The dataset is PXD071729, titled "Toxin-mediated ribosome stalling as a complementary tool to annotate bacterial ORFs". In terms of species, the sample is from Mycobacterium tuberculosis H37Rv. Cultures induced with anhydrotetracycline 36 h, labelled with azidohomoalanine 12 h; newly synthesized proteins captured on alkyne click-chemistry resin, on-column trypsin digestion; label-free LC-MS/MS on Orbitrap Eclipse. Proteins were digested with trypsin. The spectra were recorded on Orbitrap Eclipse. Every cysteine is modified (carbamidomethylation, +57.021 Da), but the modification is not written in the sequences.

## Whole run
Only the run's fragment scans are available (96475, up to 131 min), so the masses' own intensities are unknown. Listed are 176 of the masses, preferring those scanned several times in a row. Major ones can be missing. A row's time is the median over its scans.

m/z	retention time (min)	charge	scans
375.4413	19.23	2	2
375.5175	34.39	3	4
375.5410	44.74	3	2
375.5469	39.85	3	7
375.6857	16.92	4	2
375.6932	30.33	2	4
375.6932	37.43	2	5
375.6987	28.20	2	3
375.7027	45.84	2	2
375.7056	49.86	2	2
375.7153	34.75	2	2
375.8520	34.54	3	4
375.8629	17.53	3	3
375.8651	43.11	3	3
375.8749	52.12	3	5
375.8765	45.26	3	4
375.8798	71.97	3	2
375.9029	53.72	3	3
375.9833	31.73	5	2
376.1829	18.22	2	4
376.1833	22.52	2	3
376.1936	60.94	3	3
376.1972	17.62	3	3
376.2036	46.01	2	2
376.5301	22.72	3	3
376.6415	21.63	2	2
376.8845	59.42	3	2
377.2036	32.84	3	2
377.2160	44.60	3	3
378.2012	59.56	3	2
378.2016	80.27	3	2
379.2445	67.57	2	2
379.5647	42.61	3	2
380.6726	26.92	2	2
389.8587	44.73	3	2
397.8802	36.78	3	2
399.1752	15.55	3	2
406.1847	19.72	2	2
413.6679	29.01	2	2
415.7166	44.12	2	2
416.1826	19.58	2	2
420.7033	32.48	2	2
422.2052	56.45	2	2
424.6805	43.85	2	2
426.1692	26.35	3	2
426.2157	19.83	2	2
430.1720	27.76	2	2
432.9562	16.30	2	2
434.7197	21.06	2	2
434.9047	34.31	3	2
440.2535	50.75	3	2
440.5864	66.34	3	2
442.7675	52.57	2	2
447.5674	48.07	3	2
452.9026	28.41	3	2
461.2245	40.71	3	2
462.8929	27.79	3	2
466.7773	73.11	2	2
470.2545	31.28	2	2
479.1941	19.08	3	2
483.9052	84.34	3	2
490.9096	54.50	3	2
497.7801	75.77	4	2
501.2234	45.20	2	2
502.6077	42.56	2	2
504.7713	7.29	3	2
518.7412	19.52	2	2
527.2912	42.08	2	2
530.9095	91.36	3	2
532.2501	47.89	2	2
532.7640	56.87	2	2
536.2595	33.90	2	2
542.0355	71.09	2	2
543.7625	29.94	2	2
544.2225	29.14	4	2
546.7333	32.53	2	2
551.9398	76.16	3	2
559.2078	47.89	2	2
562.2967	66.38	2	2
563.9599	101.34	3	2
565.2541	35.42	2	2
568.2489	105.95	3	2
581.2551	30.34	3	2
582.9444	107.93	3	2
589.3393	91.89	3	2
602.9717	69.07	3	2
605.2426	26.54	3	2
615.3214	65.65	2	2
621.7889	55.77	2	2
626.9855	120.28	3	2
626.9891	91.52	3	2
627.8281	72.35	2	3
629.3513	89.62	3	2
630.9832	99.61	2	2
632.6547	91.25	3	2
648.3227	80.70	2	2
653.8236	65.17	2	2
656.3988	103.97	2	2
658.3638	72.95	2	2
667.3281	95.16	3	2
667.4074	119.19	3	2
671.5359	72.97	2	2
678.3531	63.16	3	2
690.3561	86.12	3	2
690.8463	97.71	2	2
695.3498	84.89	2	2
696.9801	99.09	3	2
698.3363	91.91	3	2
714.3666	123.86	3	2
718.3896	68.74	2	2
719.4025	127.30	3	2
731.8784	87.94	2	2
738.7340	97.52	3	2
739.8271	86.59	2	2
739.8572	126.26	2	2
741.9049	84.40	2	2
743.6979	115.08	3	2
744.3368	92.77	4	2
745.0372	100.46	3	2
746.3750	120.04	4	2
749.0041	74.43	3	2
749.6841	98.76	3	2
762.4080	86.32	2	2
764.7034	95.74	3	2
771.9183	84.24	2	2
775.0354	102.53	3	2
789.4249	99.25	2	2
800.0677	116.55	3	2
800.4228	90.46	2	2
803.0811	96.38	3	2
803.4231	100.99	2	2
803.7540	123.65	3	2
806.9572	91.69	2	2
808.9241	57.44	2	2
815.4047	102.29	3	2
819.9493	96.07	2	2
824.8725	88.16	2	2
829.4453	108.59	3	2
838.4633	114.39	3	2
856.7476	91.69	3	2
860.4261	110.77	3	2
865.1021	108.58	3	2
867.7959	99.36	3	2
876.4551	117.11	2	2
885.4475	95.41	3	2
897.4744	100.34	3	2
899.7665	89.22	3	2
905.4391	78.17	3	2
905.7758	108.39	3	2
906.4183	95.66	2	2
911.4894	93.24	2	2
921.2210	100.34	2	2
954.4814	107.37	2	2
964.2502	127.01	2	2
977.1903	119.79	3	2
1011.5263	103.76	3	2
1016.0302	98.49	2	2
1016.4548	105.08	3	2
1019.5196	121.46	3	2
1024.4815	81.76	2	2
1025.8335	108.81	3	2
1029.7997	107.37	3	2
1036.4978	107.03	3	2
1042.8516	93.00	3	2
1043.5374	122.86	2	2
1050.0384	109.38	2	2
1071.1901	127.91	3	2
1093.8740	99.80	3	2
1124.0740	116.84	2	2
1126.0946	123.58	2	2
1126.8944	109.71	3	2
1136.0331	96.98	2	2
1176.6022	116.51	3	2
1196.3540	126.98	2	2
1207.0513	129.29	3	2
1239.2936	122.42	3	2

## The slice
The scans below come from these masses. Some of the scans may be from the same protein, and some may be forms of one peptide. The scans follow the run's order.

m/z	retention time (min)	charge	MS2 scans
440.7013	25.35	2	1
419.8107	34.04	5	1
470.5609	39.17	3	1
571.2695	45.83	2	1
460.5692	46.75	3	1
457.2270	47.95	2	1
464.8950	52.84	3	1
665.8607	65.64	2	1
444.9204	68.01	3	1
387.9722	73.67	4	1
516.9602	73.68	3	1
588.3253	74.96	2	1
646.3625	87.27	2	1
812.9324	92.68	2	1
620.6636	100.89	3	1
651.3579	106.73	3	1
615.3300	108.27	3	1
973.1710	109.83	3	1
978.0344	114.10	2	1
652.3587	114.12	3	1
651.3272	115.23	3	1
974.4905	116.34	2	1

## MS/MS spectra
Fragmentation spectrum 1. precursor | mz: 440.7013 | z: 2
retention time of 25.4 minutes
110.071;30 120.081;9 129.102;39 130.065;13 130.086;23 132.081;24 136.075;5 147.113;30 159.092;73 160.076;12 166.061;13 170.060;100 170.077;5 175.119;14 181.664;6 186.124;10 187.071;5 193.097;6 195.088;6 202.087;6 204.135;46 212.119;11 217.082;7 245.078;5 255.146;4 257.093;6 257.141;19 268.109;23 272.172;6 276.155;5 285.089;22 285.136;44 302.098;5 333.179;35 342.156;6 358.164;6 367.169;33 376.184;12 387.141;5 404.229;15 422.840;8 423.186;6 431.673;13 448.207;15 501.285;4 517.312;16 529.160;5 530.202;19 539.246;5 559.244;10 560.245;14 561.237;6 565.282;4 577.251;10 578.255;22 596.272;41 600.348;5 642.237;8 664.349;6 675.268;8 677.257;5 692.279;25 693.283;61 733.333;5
Labelled peaks: y1+ 147.11, y2+ 204.14, y4+ 376.18, y5+ 539.25, y6+ 596.27, y7+ 733.33, y7++ 367.17, b2+ 285.14, b3+ 342.16, b6+ 677.26, y1-H2O+ 129.10, y1-NH3+ 130.09, y2-H2O+ 186.12, y6-H2O+ 578.26, y7-H2O++ 358.16, a2+ 257.14, immonium H 110.07, immonium F 120.08, immonium Y 136.08
Putative peptide: FHGYGDGK
Assignment confidence: 99%
Looks chimeric with: WDEDGEK (2+, m/z 439.68): y2+ 276.16, y3+ 333.18, y4+ 448.21, y5+ 577.25, y6+ 692.28

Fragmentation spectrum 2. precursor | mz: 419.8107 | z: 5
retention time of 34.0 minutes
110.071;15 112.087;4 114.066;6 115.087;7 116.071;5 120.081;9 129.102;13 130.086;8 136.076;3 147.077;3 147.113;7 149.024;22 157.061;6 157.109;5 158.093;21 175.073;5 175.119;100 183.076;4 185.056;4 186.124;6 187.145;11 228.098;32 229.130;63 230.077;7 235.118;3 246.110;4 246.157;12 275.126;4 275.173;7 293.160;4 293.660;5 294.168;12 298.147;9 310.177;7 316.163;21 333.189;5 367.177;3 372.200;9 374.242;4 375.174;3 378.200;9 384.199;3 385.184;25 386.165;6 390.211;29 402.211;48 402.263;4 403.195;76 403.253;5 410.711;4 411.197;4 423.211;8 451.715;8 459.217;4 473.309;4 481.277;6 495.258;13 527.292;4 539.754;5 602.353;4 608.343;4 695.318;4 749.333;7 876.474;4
Labelled peaks: none made
Putative peptide: unidentified

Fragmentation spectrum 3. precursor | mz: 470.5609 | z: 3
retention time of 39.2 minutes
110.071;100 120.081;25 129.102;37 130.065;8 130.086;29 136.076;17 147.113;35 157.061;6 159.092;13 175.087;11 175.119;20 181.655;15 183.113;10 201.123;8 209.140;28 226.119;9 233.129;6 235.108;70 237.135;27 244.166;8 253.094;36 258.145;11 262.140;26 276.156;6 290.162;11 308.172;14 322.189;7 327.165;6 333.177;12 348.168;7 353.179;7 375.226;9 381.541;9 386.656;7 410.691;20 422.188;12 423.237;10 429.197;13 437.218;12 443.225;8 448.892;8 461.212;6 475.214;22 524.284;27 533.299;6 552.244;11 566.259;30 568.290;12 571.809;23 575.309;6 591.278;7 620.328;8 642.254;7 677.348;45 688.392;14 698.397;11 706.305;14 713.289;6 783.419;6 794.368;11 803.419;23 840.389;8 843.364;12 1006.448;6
Labelled peaks: y1+ 175.12, y2+ 322.19, y3+ 423.24, y4+ 524.28, b6++ 386.66, precursor-CH4SO+++ 448.89, immonium H 110.07, immonium F 120.08
Putative peptide: SDHRM[Oxidation]EITTFR picked at isotope +1
Assignment confidence: 75%

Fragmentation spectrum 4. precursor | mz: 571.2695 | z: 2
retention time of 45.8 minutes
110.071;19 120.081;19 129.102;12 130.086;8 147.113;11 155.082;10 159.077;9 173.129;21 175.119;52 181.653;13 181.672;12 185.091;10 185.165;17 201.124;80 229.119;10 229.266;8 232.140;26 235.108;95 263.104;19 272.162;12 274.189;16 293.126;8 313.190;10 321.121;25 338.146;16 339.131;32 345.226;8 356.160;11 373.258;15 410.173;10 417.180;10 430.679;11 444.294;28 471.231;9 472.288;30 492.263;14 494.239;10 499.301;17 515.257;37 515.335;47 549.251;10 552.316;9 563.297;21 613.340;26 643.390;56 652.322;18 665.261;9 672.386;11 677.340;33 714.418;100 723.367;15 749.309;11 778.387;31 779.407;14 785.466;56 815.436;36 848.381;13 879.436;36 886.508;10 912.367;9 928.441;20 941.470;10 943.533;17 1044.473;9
Labelled peaks: y1+ 175.12, y2+ 274.19, y3+ 345.23, y4+ 492.26, y5+ 563.30, y6+ 677.34, y7+ 778.39, y8+ 879.44, b2+ 263.10, y5-CH4SO+ 499.30, y6-CH4SO+ 613.34, y8-CH4SO+ 815.44, a2+ 235.11, immonium F 120.08
Putative peptide: DFTTNAM[Oxidation]AVR
Assignment confidence: 99%
Looks chimeric with: GAAGTAAQAAVVR (2+, m/z 571.82): y3+ 373.26, y4+ 444.29, y6+ 643.39, y8+ 785.47, y9+ 886.51, y10+ 943.53

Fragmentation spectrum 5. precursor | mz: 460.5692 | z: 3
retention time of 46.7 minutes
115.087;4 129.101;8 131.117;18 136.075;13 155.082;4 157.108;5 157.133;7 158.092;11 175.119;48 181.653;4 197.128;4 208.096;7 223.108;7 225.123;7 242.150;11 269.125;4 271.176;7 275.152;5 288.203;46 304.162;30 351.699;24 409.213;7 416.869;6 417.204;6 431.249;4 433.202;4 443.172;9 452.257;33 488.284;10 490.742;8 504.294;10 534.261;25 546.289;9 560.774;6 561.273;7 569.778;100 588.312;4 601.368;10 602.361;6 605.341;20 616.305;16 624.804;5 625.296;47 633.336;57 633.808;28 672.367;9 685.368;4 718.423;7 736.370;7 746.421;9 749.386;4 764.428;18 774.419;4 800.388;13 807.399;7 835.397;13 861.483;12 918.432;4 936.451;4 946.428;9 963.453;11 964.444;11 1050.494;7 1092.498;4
Labelled peaks: y1+ 175.12, y2+ 304.16, y3+ 433.20, y4+ 546.29, y5++ 351.70, y6++ 409.21, y7++ 490.74, y8++ 534.26, y9++ 569.78, y10++ 633.81, b2+ 242.15, y1-H2O+ 157.11, y1-NH3+ 158.09, y5-NH3+ 685.37, y6-NH3+ 800.39, y7-NH3+ 963.45, y8-NH3+ 1050.49, y9-H2O++ 560.77, y10-H2O++ 624.80, y10-NH3++ 625.30, b2-NH3+ 225.12, immonium Y 136.08, y9-H2O++ M+1 561.27
Putative peptide: LQASYDRLEER
Assignment confidence: 99%
Looks chimeric with: RYLAELR (2+, m/z 460.77): y2+ 288.20, y4+ 488.28, b4+ 504.29, y5+ 601.37, b5+ 633.34, b6+ 746.42, y6+ 764.43

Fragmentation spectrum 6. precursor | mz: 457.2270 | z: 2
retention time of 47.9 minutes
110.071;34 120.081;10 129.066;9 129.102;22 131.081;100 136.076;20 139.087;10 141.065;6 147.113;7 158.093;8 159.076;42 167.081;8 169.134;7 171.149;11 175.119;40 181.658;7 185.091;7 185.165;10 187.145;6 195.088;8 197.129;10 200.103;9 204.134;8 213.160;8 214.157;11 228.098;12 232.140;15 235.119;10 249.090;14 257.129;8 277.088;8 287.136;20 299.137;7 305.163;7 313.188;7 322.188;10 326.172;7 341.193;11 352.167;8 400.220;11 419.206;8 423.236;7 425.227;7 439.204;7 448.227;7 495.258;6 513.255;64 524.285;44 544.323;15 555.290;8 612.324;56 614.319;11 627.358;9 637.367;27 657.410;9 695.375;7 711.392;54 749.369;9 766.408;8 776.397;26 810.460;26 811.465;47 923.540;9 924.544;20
Labelled peaks: y1+ 175.12, y2+ 322.19, y3+ 423.24, y4+ 524.29, y5+ 637.37, y6+ 766.41, b2+ 277.09, y1-NH3+ 158.09, y2-NH3+ 305.16, b3-CH4SO+ 326.17, a2+ 249.09, precursor-CH4SO++ 425.23, precursor-H2O++ 448.23, immonium F 120.08
Putative peptide: M[Oxidation]EITTFR
Assignment confidence: 99%
Looks chimeric with: SASAQLVVVGSHGR (3+, m/z 456.58): b2+ 159.08, y2+ 232.14, y5+ 513.26, y6+ 612.32, y7+ 711.39, y8+ 810.46, y9+ 923.54

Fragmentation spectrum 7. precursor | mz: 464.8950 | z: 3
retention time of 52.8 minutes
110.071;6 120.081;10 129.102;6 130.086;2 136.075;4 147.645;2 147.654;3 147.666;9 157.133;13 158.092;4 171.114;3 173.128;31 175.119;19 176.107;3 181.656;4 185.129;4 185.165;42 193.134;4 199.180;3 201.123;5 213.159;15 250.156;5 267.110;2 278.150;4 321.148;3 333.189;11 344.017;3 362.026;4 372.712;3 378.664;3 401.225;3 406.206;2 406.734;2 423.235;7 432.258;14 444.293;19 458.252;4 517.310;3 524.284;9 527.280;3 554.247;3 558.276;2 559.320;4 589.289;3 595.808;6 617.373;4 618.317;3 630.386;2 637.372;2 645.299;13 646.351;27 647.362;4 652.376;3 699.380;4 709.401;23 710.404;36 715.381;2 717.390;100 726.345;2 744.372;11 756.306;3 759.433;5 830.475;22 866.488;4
Against scan 6, the neutral mass is about 479.22 Da heavier. Shared peaks include that scan's y1+, y3+, y4+ and y5+. Moved by the same mass: that scan's b2+ to 756.31 (b6+ here).
Labelled peaks: y1+ 175.12, y3+ 423.24, y4+ 524.28, y5+ 637.37, y8++ 527.28, y9++ 595.81, b6+ 756.31, b6++ 378.66, y1-NH3+ 158.09, y3-NH3+ 406.21, immonium H 110.07, immonium F 120.08
Putative peptide: SDHRMEITTFR
Assignment confidence: 90%
Looks chimeric with: VLASDGLVR (2+, m/z 465.27): b2+ 213.16, y4+ 444.29, y5+ 559.32, y6+ 646.35, y7+ 717.39, y8+ 830.48

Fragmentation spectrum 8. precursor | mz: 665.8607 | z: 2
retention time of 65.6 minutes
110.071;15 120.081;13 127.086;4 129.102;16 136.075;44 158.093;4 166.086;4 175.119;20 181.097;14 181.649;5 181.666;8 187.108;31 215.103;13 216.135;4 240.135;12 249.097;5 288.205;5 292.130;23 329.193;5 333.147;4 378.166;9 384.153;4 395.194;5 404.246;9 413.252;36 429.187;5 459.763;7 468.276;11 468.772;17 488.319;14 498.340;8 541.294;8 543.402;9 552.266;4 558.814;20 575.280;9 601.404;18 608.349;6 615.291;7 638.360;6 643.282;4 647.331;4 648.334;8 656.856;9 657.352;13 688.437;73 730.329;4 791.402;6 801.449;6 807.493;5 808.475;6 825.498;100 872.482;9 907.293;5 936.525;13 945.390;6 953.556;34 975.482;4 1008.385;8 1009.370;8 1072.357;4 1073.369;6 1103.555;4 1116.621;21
Labelled peaks: y1+ 175.12, y2+ 288.21, y4+ 488.32, y5+ 601.40, y6+ 688.44, y7+ 825.50, y7++ 413.25, y8+ 953.56, y9+ 1116.62, y9++ 558.81, y10++ 608.35, b2+ 215.10, b3+ 378.17, b5+ 643.28, y1-NH3+ 158.09, y7-H2O+ 807.49, y7-NH3+ 808.48, y7-H2O++ 404.25, y8-NH3+ 936.53, y8-H2O++ 468.28, y8-NH3++ 468.77, a2+ 187.11, a5+ 615.29, precursor-H2O++ 656.86, precursor-NH3++ 657.35, YQ internal 292.13, YQH internal 429.19, immonium H 110.07, immonium Y 136.08
Putative peptide: DVYQHSLTVLR
Assignment confidence: 99%

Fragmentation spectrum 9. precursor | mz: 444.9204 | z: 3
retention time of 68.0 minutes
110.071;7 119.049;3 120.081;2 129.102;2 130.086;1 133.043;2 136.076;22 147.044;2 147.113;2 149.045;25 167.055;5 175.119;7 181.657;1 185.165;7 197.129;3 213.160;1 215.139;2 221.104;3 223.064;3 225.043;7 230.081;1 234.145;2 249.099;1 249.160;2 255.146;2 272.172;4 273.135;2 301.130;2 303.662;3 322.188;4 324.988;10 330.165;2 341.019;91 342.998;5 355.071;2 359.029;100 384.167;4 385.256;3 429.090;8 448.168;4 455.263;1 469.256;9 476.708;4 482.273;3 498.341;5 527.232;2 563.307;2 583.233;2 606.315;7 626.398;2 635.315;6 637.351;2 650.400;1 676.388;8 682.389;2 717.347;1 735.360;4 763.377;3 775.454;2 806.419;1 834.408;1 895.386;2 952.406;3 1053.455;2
Labelled peaks: y1+ 175.12, y2+ 272.17, y3+ 385.26, y4+ 498.34, y6+ 626.40, b5+ 635.32, b7+ 763.38, b8+ 834.41, y2-NH3+ 255.15, a8+ 806.42, immonium Y 136.08
Putative peptide: RYVTDAGALLPR picked at isotope +1
Assignment confidence: 90%

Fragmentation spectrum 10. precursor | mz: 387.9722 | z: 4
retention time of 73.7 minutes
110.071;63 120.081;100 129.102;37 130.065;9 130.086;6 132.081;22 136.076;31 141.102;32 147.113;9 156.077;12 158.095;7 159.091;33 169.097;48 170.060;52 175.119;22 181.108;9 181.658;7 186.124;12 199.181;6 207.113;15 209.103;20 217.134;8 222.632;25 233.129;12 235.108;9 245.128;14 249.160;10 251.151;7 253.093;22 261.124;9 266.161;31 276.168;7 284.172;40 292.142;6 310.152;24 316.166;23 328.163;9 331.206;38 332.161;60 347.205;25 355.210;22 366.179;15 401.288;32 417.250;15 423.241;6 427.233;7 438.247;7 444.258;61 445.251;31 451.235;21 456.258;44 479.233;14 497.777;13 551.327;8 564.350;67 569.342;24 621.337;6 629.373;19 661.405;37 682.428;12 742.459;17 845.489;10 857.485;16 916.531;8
Labelled peaks: y1+ 175.12, y2+ 276.17, y3+ 347.21, y4+ 444.26, y4++ 222.63, y6+ 629.37, y7+ 742.46, y8+ 857.49, y9++ 497.78, y1-NH3+ 158.10, y4-NH3+ 427.23, LHD internal 366.18, immonium H 110.07, immonium W 159.09
Putative peptide: WAALLHDIGKPATR
Assignment confidence: 99%
Looks chimeric with: FPAYLLTAHK (3+, m/z 387.55): y1+ 147.11, b2+ 245.13, y2+ 284.17, b3+ 316.17, y3+ 355.21, y4+ 456.26, b4+ 479.23, y5+ 569.34, y6+ 682.43, y7+ 845.49, y8+ 916.53

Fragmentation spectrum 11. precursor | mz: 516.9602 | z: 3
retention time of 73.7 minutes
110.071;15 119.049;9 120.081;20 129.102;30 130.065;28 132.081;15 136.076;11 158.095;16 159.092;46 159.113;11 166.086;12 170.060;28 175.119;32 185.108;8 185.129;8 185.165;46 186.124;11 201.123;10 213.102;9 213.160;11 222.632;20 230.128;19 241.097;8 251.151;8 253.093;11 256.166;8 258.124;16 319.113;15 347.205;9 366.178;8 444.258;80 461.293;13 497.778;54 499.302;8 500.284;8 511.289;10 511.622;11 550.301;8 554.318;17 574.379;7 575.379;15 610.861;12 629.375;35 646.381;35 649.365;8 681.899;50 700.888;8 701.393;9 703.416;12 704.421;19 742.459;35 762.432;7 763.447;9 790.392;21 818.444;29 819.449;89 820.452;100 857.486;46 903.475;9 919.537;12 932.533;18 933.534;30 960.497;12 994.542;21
Same neutral mass as scan 10, at another charge and at about the same time. The peaks in common include scan 10's y1+, y3+, y4+, y4++, y6+, y7+, y8+ and y9++.
Labelled peaks: y1+ 175.12, y3+ 347.21, y4+ 444.26, y4++ 222.63, y6+ 629.38, y7+ 742.46, y8+ 857.49, y9+ 994.54, y9++ 497.78, y10++ 554.32, y11++ 610.86, y12++ 646.38, y13++ 681.90, b2+ 258.12, y1-NH3+ 158.10, a2+ 230.13, precursor-NH3+++ 511.29, AL internal 185.13, GK internal 186.12, LH internal 251.15, HD internal 253.09, AAL internal 256.17, LHD internal 366.18, immonium H 110.07, immonium W 159.09, precursor-NH3+++ M+1 511.62
Putative peptide: WAALLHDIGKPATR
Assignment confidence: 99%

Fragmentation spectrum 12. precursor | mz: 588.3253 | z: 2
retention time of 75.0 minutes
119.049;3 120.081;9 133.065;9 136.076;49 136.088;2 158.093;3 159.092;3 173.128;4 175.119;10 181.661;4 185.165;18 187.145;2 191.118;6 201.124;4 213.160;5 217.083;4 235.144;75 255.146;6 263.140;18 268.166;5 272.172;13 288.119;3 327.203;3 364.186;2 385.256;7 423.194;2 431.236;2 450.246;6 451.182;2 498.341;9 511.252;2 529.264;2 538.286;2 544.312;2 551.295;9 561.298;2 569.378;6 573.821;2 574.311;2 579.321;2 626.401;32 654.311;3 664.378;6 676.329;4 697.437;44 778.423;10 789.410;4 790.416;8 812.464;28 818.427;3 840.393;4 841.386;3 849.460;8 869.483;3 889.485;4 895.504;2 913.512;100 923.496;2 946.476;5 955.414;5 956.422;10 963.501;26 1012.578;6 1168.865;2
Labelled peaks: y1+ 175.12, y2+ 272.17, y3+ 385.26, y4+ 498.34, y5+ 569.38, y6+ 626.40, y7+ 697.44, y8+ 812.46, y9+ 913.51, y10+ 1012.58, b2+ 263.14, b3+ 364.19, y1-NH3+ 158.09, y2-NH3+ 255.15, y9-H2O+ 895.50, a2+ 235.14, precursor-H2O++ 579.32, VT-CO internal 173.13, VT internal 201.12, TD internal 217.08, TDA internal 288.12, immonium Y 136.08
Putative peptide: YVTDAGALLPR
Assignment confidence: 99%

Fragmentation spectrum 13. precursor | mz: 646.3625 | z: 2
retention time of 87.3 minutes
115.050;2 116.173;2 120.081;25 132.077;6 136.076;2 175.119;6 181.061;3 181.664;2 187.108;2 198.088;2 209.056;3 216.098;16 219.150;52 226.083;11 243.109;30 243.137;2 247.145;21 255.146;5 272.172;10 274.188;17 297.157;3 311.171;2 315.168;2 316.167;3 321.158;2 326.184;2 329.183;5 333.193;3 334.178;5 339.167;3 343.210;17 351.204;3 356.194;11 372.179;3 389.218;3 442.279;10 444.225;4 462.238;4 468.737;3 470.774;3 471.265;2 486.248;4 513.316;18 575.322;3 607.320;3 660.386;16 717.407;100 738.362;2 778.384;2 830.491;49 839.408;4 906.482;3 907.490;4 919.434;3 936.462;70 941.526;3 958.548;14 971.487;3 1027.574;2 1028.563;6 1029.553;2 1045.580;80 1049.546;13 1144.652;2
Labelled peaks: y1+ 175.12, y2+ 272.17, y3+ 343.21, y4+ 442.28, y5+ 513.32, y6+ 660.39, y7+ 717.41, y8+ 830.49, y9+ 958.55, y10+ 1045.58, y11+ 1144.65, b2+ 247.15, b3+ 334.18, b4+ 462.24, b5+ 575.32, y2-NH3+ 255.15, y3-NH3+ 326.18, y9-NH3+ 941.53, y9-NH3++ 471.27, y10-H2O+ 1027.57, y10-NH3+ 1028.56, b3-H2O+ 316.17, b4-H2O+ 444.23, a2+ 219.15, VS internal 187.11, SQ-H2O internal 198.09, SQ internal 216.10, VSQ-H2O internal 297.16, SQL-H2O internal 311.17, VSQ internal 315.17, SQL internal 329.18, immonium F 120.08
Putative peptide: FVSQLGFAVAPR
Assignment confidence: 99%
Looks chimeric with: NQLPTMFADVR (2+, m/z 646.33): b2+ 243.11, y2+ 274.19, b3+ 356.19, y3+ 389.22, y5+ 607.32, y6+ 738.36, y7+ 839.41, y8+ 936.46, y9+ 1049.55

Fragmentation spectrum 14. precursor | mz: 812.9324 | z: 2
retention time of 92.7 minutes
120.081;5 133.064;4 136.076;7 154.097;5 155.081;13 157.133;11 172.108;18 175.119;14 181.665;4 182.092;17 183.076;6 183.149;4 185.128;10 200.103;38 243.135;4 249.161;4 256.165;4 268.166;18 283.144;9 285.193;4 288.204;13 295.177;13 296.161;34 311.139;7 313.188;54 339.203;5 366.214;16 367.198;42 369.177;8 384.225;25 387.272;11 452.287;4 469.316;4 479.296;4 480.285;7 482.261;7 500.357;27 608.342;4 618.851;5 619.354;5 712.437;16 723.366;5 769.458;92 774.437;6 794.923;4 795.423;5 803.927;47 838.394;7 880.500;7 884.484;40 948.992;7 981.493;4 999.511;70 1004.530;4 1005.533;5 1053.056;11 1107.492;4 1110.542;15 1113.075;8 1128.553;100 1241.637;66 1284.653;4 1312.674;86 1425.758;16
Labelled peaks: y1+ 175.12, y2+ 288.20, y3+ 387.27, y4+ 500.36, y6+ 712.44, y7+ 769.46, y8+ 884.48, y9+ 999.51, y10+ 1128.55, y11+ 1241.64, y12+ 1312.67, y13+ 1425.76, b2+ 200.10, b3+ 313.19, b4+ 384.23, y9-H2O+ 981.49, y10-H2O+ 1110.54, b2-H2O+ 182.09, b2-NH3+ 183.08, b3-H2O+ 295.18, b3-NH3+ 296.16, b4-H2O+ 366.21, b4-NH3+ 367.20, b5-H2O+ 479.30, b5-NH3+ 480.29, b6-H2O+ 608.34, b7-H2O+ 723.37, b8-H2O+ 838.39, b11-H2O+ 1107.49, a2+ 172.11, a3+ 285.19, precursor-H2O++ 803.93, GP internal 155.08, AI-CO internal 157.13, AI internal 185.13, LE internal 243.14, AIA internal 256.17
Putative peptide: QAIALEDDGPDLVLR
Assignment confidence: 99%

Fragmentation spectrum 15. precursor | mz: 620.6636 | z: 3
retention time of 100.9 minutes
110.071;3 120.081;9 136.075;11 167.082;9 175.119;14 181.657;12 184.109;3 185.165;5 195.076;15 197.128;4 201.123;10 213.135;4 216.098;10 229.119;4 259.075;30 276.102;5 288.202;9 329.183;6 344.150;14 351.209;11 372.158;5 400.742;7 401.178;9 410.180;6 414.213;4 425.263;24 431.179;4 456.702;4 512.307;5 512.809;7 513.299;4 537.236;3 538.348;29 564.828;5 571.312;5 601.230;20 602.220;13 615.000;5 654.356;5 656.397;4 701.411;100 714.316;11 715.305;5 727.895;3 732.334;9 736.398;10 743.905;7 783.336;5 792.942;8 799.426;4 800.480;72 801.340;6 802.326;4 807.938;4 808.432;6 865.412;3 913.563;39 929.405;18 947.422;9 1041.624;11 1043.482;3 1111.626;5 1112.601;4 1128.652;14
Labelled peaks: y1+ 175.12, y2+ 288.20, y3+ 425.26, y3++ 213.14, y4+ 538.35, y5+ 701.41, y5++ 351.21, y6+ 800.48, y6++ 400.74, y7+ 913.56, y8+ 1041.62, y9+ 1128.65, y9++ 564.83, y12++ 736.40, y13++ 792.94, b2+ 276.10, b8+ 947.42, y9-NH3+ 1111.63, y12-NH3++ 727.90, b2-NH3+ 259.08, b3-NH3+ 372.16, b5-H2O+ 601.23, b5-NH3+ 602.22, b6-H2O+ 714.32, b6-NH3+ 715.31, b7-H2O+ 801.34, b7-NH3+ 802.33, b8-H2O+ 929.41, b9-NH3+ 1043.48, IS internal 201.12, SQ internal 216.10, ID internal 229.12, ISQ internal 329.18, YLH internal 414.21, DDIS internal 431.18, immonium H 110.07, immonium Y 136.08
Putative peptide: QM[Oxidation]IDDISQLVYLHLR
Assignment confidence: 99%

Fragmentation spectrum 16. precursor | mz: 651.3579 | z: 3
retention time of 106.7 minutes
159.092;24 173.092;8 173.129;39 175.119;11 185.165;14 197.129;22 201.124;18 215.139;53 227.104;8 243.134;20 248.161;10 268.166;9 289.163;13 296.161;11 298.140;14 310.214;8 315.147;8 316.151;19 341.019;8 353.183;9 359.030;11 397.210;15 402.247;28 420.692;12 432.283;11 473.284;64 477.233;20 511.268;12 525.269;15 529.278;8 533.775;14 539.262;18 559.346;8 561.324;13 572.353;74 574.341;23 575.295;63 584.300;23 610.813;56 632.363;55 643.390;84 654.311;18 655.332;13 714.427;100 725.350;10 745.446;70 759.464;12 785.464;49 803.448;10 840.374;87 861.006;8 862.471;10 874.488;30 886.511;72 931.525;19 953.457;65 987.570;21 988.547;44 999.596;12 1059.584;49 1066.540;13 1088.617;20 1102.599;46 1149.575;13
Labelled peaks: y1+ 175.12, y2+ 289.16, y3+ 402.25, y4+ 473.28, y5+ 572.35, y6+ 643.39, y7+ 714.43, y8+ 785.46, y9+ 886.51, y10+ 999.60, b2+ 227.10, b3+ 298.14, b4+ 397.21, b5+ 525.27, b6+ 654.31, b7+ 725.35, b8+ 840.37, b9+ 953.46, b10+ 1066.54, b11-H2O+ 1149.58, TA internal 173.09, LT-H2O internal 197.13, LT internal 215.14
Putative peptide: PEAVQEADLLTAAAVALNR
Assignment confidence: 90%

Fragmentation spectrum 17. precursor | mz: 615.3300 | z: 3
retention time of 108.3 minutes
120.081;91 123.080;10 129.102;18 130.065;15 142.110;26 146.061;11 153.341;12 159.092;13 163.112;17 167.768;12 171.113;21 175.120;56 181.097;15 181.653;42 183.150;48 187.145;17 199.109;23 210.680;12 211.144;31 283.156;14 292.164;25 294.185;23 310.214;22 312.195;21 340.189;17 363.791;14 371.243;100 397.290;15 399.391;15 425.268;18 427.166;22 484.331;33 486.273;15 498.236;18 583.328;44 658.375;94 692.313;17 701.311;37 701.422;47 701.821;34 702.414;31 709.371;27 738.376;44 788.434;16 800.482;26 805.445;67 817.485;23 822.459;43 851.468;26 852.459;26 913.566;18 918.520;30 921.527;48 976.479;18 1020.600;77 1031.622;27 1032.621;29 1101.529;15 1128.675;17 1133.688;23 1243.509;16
Relative to scan 15, the neutral mass is about 16.00 Da lighter. Shared peaks include scan 15's y1+, y3+, y5+, y6+, y7+ and y9+.
Labelled peaks: y1+ 175.12, y3+ 425.27, y5+ 701.42, y6+ 800.48, y7+ 913.57, y9+ 1128.68
Putative peptide: QMIDDISQLVYLHLR
Assignment confidence: 90%

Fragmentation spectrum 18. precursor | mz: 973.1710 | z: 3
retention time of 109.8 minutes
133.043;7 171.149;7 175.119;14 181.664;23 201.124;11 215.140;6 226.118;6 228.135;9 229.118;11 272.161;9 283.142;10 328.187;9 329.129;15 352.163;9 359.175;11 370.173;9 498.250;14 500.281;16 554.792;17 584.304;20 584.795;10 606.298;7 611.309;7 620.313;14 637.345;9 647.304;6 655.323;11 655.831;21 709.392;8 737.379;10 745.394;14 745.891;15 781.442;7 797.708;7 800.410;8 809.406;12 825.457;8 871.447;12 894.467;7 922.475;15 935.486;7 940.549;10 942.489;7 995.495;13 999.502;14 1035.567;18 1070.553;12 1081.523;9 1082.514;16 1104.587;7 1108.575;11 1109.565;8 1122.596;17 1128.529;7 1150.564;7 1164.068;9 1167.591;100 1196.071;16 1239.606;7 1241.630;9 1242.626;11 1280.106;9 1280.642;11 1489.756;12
Labelled peaks: y1+ 175.12, y8+ 942.49, y9+ 999.50, y11+ 1167.59, y11++ 584.30, b9+ 995.50, b9++ 498.25, b10+ 1108.58, b10++ 554.79, b11+ 1239.61, b11++ 620.31, b12++ 655.83, y11-NH3+ 1150.56, y14-H2O++ 745.89, b4-NH3++ 226.12, b11-H2O++ 611.31, GPQ internal 283.14, VLD internal 328.19
Putative peptide: VRPDLDGNQIMAVLDIPAGPQVGEAWR
Assignment confidence: 90%

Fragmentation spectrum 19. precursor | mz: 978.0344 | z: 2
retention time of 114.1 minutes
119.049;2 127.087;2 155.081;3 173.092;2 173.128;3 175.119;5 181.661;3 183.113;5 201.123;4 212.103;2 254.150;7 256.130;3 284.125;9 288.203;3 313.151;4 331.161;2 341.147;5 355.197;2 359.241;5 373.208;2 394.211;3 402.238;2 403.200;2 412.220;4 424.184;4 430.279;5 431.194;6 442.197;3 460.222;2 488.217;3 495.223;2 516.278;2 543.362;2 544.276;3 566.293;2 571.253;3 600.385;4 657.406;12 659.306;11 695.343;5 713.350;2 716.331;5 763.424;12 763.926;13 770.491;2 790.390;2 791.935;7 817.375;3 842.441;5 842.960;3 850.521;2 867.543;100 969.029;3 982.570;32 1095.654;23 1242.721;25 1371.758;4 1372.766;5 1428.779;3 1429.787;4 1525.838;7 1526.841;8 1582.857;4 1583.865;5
Labelled peaks: y1+ 175.12, y2+ 288.20, y3+ 359.24, y4+ 430.28, y5+ 543.36, y6+ 600.39, y7+ 657.41, y8+ 770.49, y9+ 867.54, y10+ 982.57, y11+ 1095.65, y12+ 1242.72, y13+ 1371.76, y14+ 1428.78, y15+ 1525.84, y15++ 763.42, y16+ 1582.86, y16++ 791.94, b2+ 201.12, b4+ 373.21, b8+ 713.35, y9-NH3+ 850.52, b2-H2O+ 183.11, b3-H2O+ 254.15, b4-H2O+ 355.20, b5-H2O+ 412.22, b7-H2O+ 566.29, b8-H2O+ 695.34, a2+ 173.13, precursor-H2O++ 969.03, GP-CO internal 127.09, GP internal 155.08, TA internal 173.09, GPG internal 212.10, TGP internal 256.13, PGE internal 284.13, TGPG internal 313.15, TATG internal 331.16, GPGE internal 341.15, PGEF internal 431.19, PGEFL internal 544.28, PGEFLD internal 659.31, y15++ M+1 763.93, y13+ M+1 1372.77, y14+ M+1 1429.79, y15+ M+1 1526.84, y16+ M+1 1583.87
Putative peptide: VTATGPGEFLDPLGGLAALR
Assignment confidence: 99%

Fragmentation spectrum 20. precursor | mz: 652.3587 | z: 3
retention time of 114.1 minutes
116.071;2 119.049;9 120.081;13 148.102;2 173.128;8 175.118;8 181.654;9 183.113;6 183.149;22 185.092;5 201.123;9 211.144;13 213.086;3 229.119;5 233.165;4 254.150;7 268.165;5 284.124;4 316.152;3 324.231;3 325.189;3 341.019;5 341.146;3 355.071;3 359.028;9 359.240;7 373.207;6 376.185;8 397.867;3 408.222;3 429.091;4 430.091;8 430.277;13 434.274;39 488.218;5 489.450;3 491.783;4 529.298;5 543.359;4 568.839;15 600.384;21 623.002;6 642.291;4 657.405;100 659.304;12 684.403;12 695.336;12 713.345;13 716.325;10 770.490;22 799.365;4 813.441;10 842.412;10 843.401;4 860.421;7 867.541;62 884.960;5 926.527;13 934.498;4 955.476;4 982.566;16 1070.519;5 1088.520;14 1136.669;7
Same neutral mass as scan 19, in a different charge state and at about the same time. Recurring here: scan 19's y3+, y4+, y5+, y6+, y7+, y8+, y9+ and y10+.
Labelled peaks: y1+ 175.12, y3+ 359.24, y4+ 430.28, y5+ 543.36, y6+ 600.38, y7+ 657.41, y8+ 770.49, y9+ 867.54, y9++ 434.27, y10+ 982.57, y10++ 491.78, b2+ 201.12, b4+ 373.21, b8+ 713.35, b9+ 860.42, b11+ 1088.52, b2-H2O+ 183.11, b3-H2O+ 254.15, b8-H2O+ 695.34, b9-H2O+ 842.41, b10-H2O+ 955.48, b11-H2O+ 1070.52, a2+ 173.13, PL-CO internal 183.15, DP-CO internal 185.09, PL internal 211.14, DP internal 213.09, LD internal 229.12, PLG internal 268.17, PGE internal 284.12, PLGG internal 325.19, GPGE internal 341.15, FLD internal 376.19, PGEFLD internal 659.30, immonium F 120.08
Putative peptide: VTATGPGEFLDPLGGLAALR
Assignment confidence: 99%

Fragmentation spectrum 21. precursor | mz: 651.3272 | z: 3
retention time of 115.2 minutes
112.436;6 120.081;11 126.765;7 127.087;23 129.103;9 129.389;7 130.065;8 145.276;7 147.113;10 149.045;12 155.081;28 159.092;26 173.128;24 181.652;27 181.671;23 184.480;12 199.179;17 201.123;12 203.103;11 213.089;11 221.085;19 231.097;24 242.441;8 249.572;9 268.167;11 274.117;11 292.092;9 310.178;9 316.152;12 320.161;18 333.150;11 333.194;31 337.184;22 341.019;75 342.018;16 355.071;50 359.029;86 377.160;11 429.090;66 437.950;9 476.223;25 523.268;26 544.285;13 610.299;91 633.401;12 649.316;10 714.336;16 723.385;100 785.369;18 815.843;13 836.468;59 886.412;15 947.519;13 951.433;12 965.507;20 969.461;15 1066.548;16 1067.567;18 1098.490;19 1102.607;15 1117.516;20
Labelled peaks: y1+ 147.11, y2+ 337.18, y3+ 523.27, y4+ 610.30, y5+ 723.39, y6+ 836.47, y7+ 965.51, y8+ 1066.55, b2+ 155.08, b3+ 268.17, b7+ 714.34, b8+ 785.37, b9+ 886.41, y1-H2O+ 129.10, y2-NH3+ 320.16, b10-H2O+ 969.46, b11-H2O+ 1098.49, a2+ 127.09, immonium W 159.09
Putative peptide: GPLSTEEATTELLSWW[Trp->Kynurenin]K
Assignment confidence: 55%
Close rivals: GPLSTEEATTELLSW[Trp->Kynurenin]WK (35%)

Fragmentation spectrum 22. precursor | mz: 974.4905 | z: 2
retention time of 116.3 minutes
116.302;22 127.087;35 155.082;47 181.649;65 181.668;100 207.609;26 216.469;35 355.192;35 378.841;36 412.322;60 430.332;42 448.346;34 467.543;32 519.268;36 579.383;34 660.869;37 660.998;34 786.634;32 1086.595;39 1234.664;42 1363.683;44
Labelled peaks: y3+ 519.27, y10+ 1234.66, y11+ 1363.68, b2+ 155.08, b4+ 355.19, a2+ 127.09
Putative peptide: GPLSTEEATTELLSWWK
Assignment confidence: 90%

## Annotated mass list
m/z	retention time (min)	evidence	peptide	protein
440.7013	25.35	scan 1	FHGYGDGK	pcnA
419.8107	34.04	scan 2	unknown	-
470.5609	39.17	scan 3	SDHRM[Oxidation]EITTFR picked at isotope +1 (uncertain)	pcnA, if the peptide is right
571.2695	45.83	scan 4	DFTTNAM[Oxidation]AVR	pcnA
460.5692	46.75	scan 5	LQASYDRLEER	pcnA
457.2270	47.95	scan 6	M[Oxidation]EITTFR	pcnA
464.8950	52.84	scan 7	SDHRMEITTFR	pcnA
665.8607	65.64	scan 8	DVYQHSLTVLR	pcnA
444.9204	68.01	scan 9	RYVTDAGALLPR picked at isotope +1	pcnA
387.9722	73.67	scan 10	WAALLHDIGKPATR	pcnA
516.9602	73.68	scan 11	WAALLHDIGKPATR	pcnA
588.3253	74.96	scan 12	YVTDAGALLPR	pcnA
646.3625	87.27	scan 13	FVSQLGFAVAPR	pcnA
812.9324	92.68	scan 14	QAIALEDDGPDLVLR	pcnA
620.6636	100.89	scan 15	QM[Oxidation]IDDISQLVYLHLR	pcnA
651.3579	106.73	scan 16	PEAVQEADLLTAAAVALNR	pcnA
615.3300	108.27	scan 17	QMIDDISQLVYLHLR	pcnA
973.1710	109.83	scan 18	VRPDLDGNQIMAVLDIPAGPQVGEAWR	pcnA
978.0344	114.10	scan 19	VTATGPGEFLDPLGGLAALR	pcnA
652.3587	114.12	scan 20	VTATGPGEFLDPLGGLAALR	pcnA
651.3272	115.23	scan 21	GPLSTEEATTELLSWW[Trp->Kynurenin]K (site uncertain)	pcnA
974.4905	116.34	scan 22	GPLSTEEATTELLSWWK	pcnA

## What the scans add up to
- Scans 1, 4, 5, 6, 7, 8, 9, 10, 11, 12, 13, 14, 15, 16, 17, 18, 19, 20, 21 and 22: 16 peptides of Probable poly(A) polymerase PcnA (Polynucleotide adenylyltransferase) (NTP polymerase) (RNA adenylating enzyme) (Poly(A) polymerase) (pcnA, L7N672). These scans cover residues 2-20, 95-105, 132-161, 188-199, 267-306, 339-361, 369-380, 400-410, 423-449 and 459-475 of its 480 residues. Scan 3 may belong here too.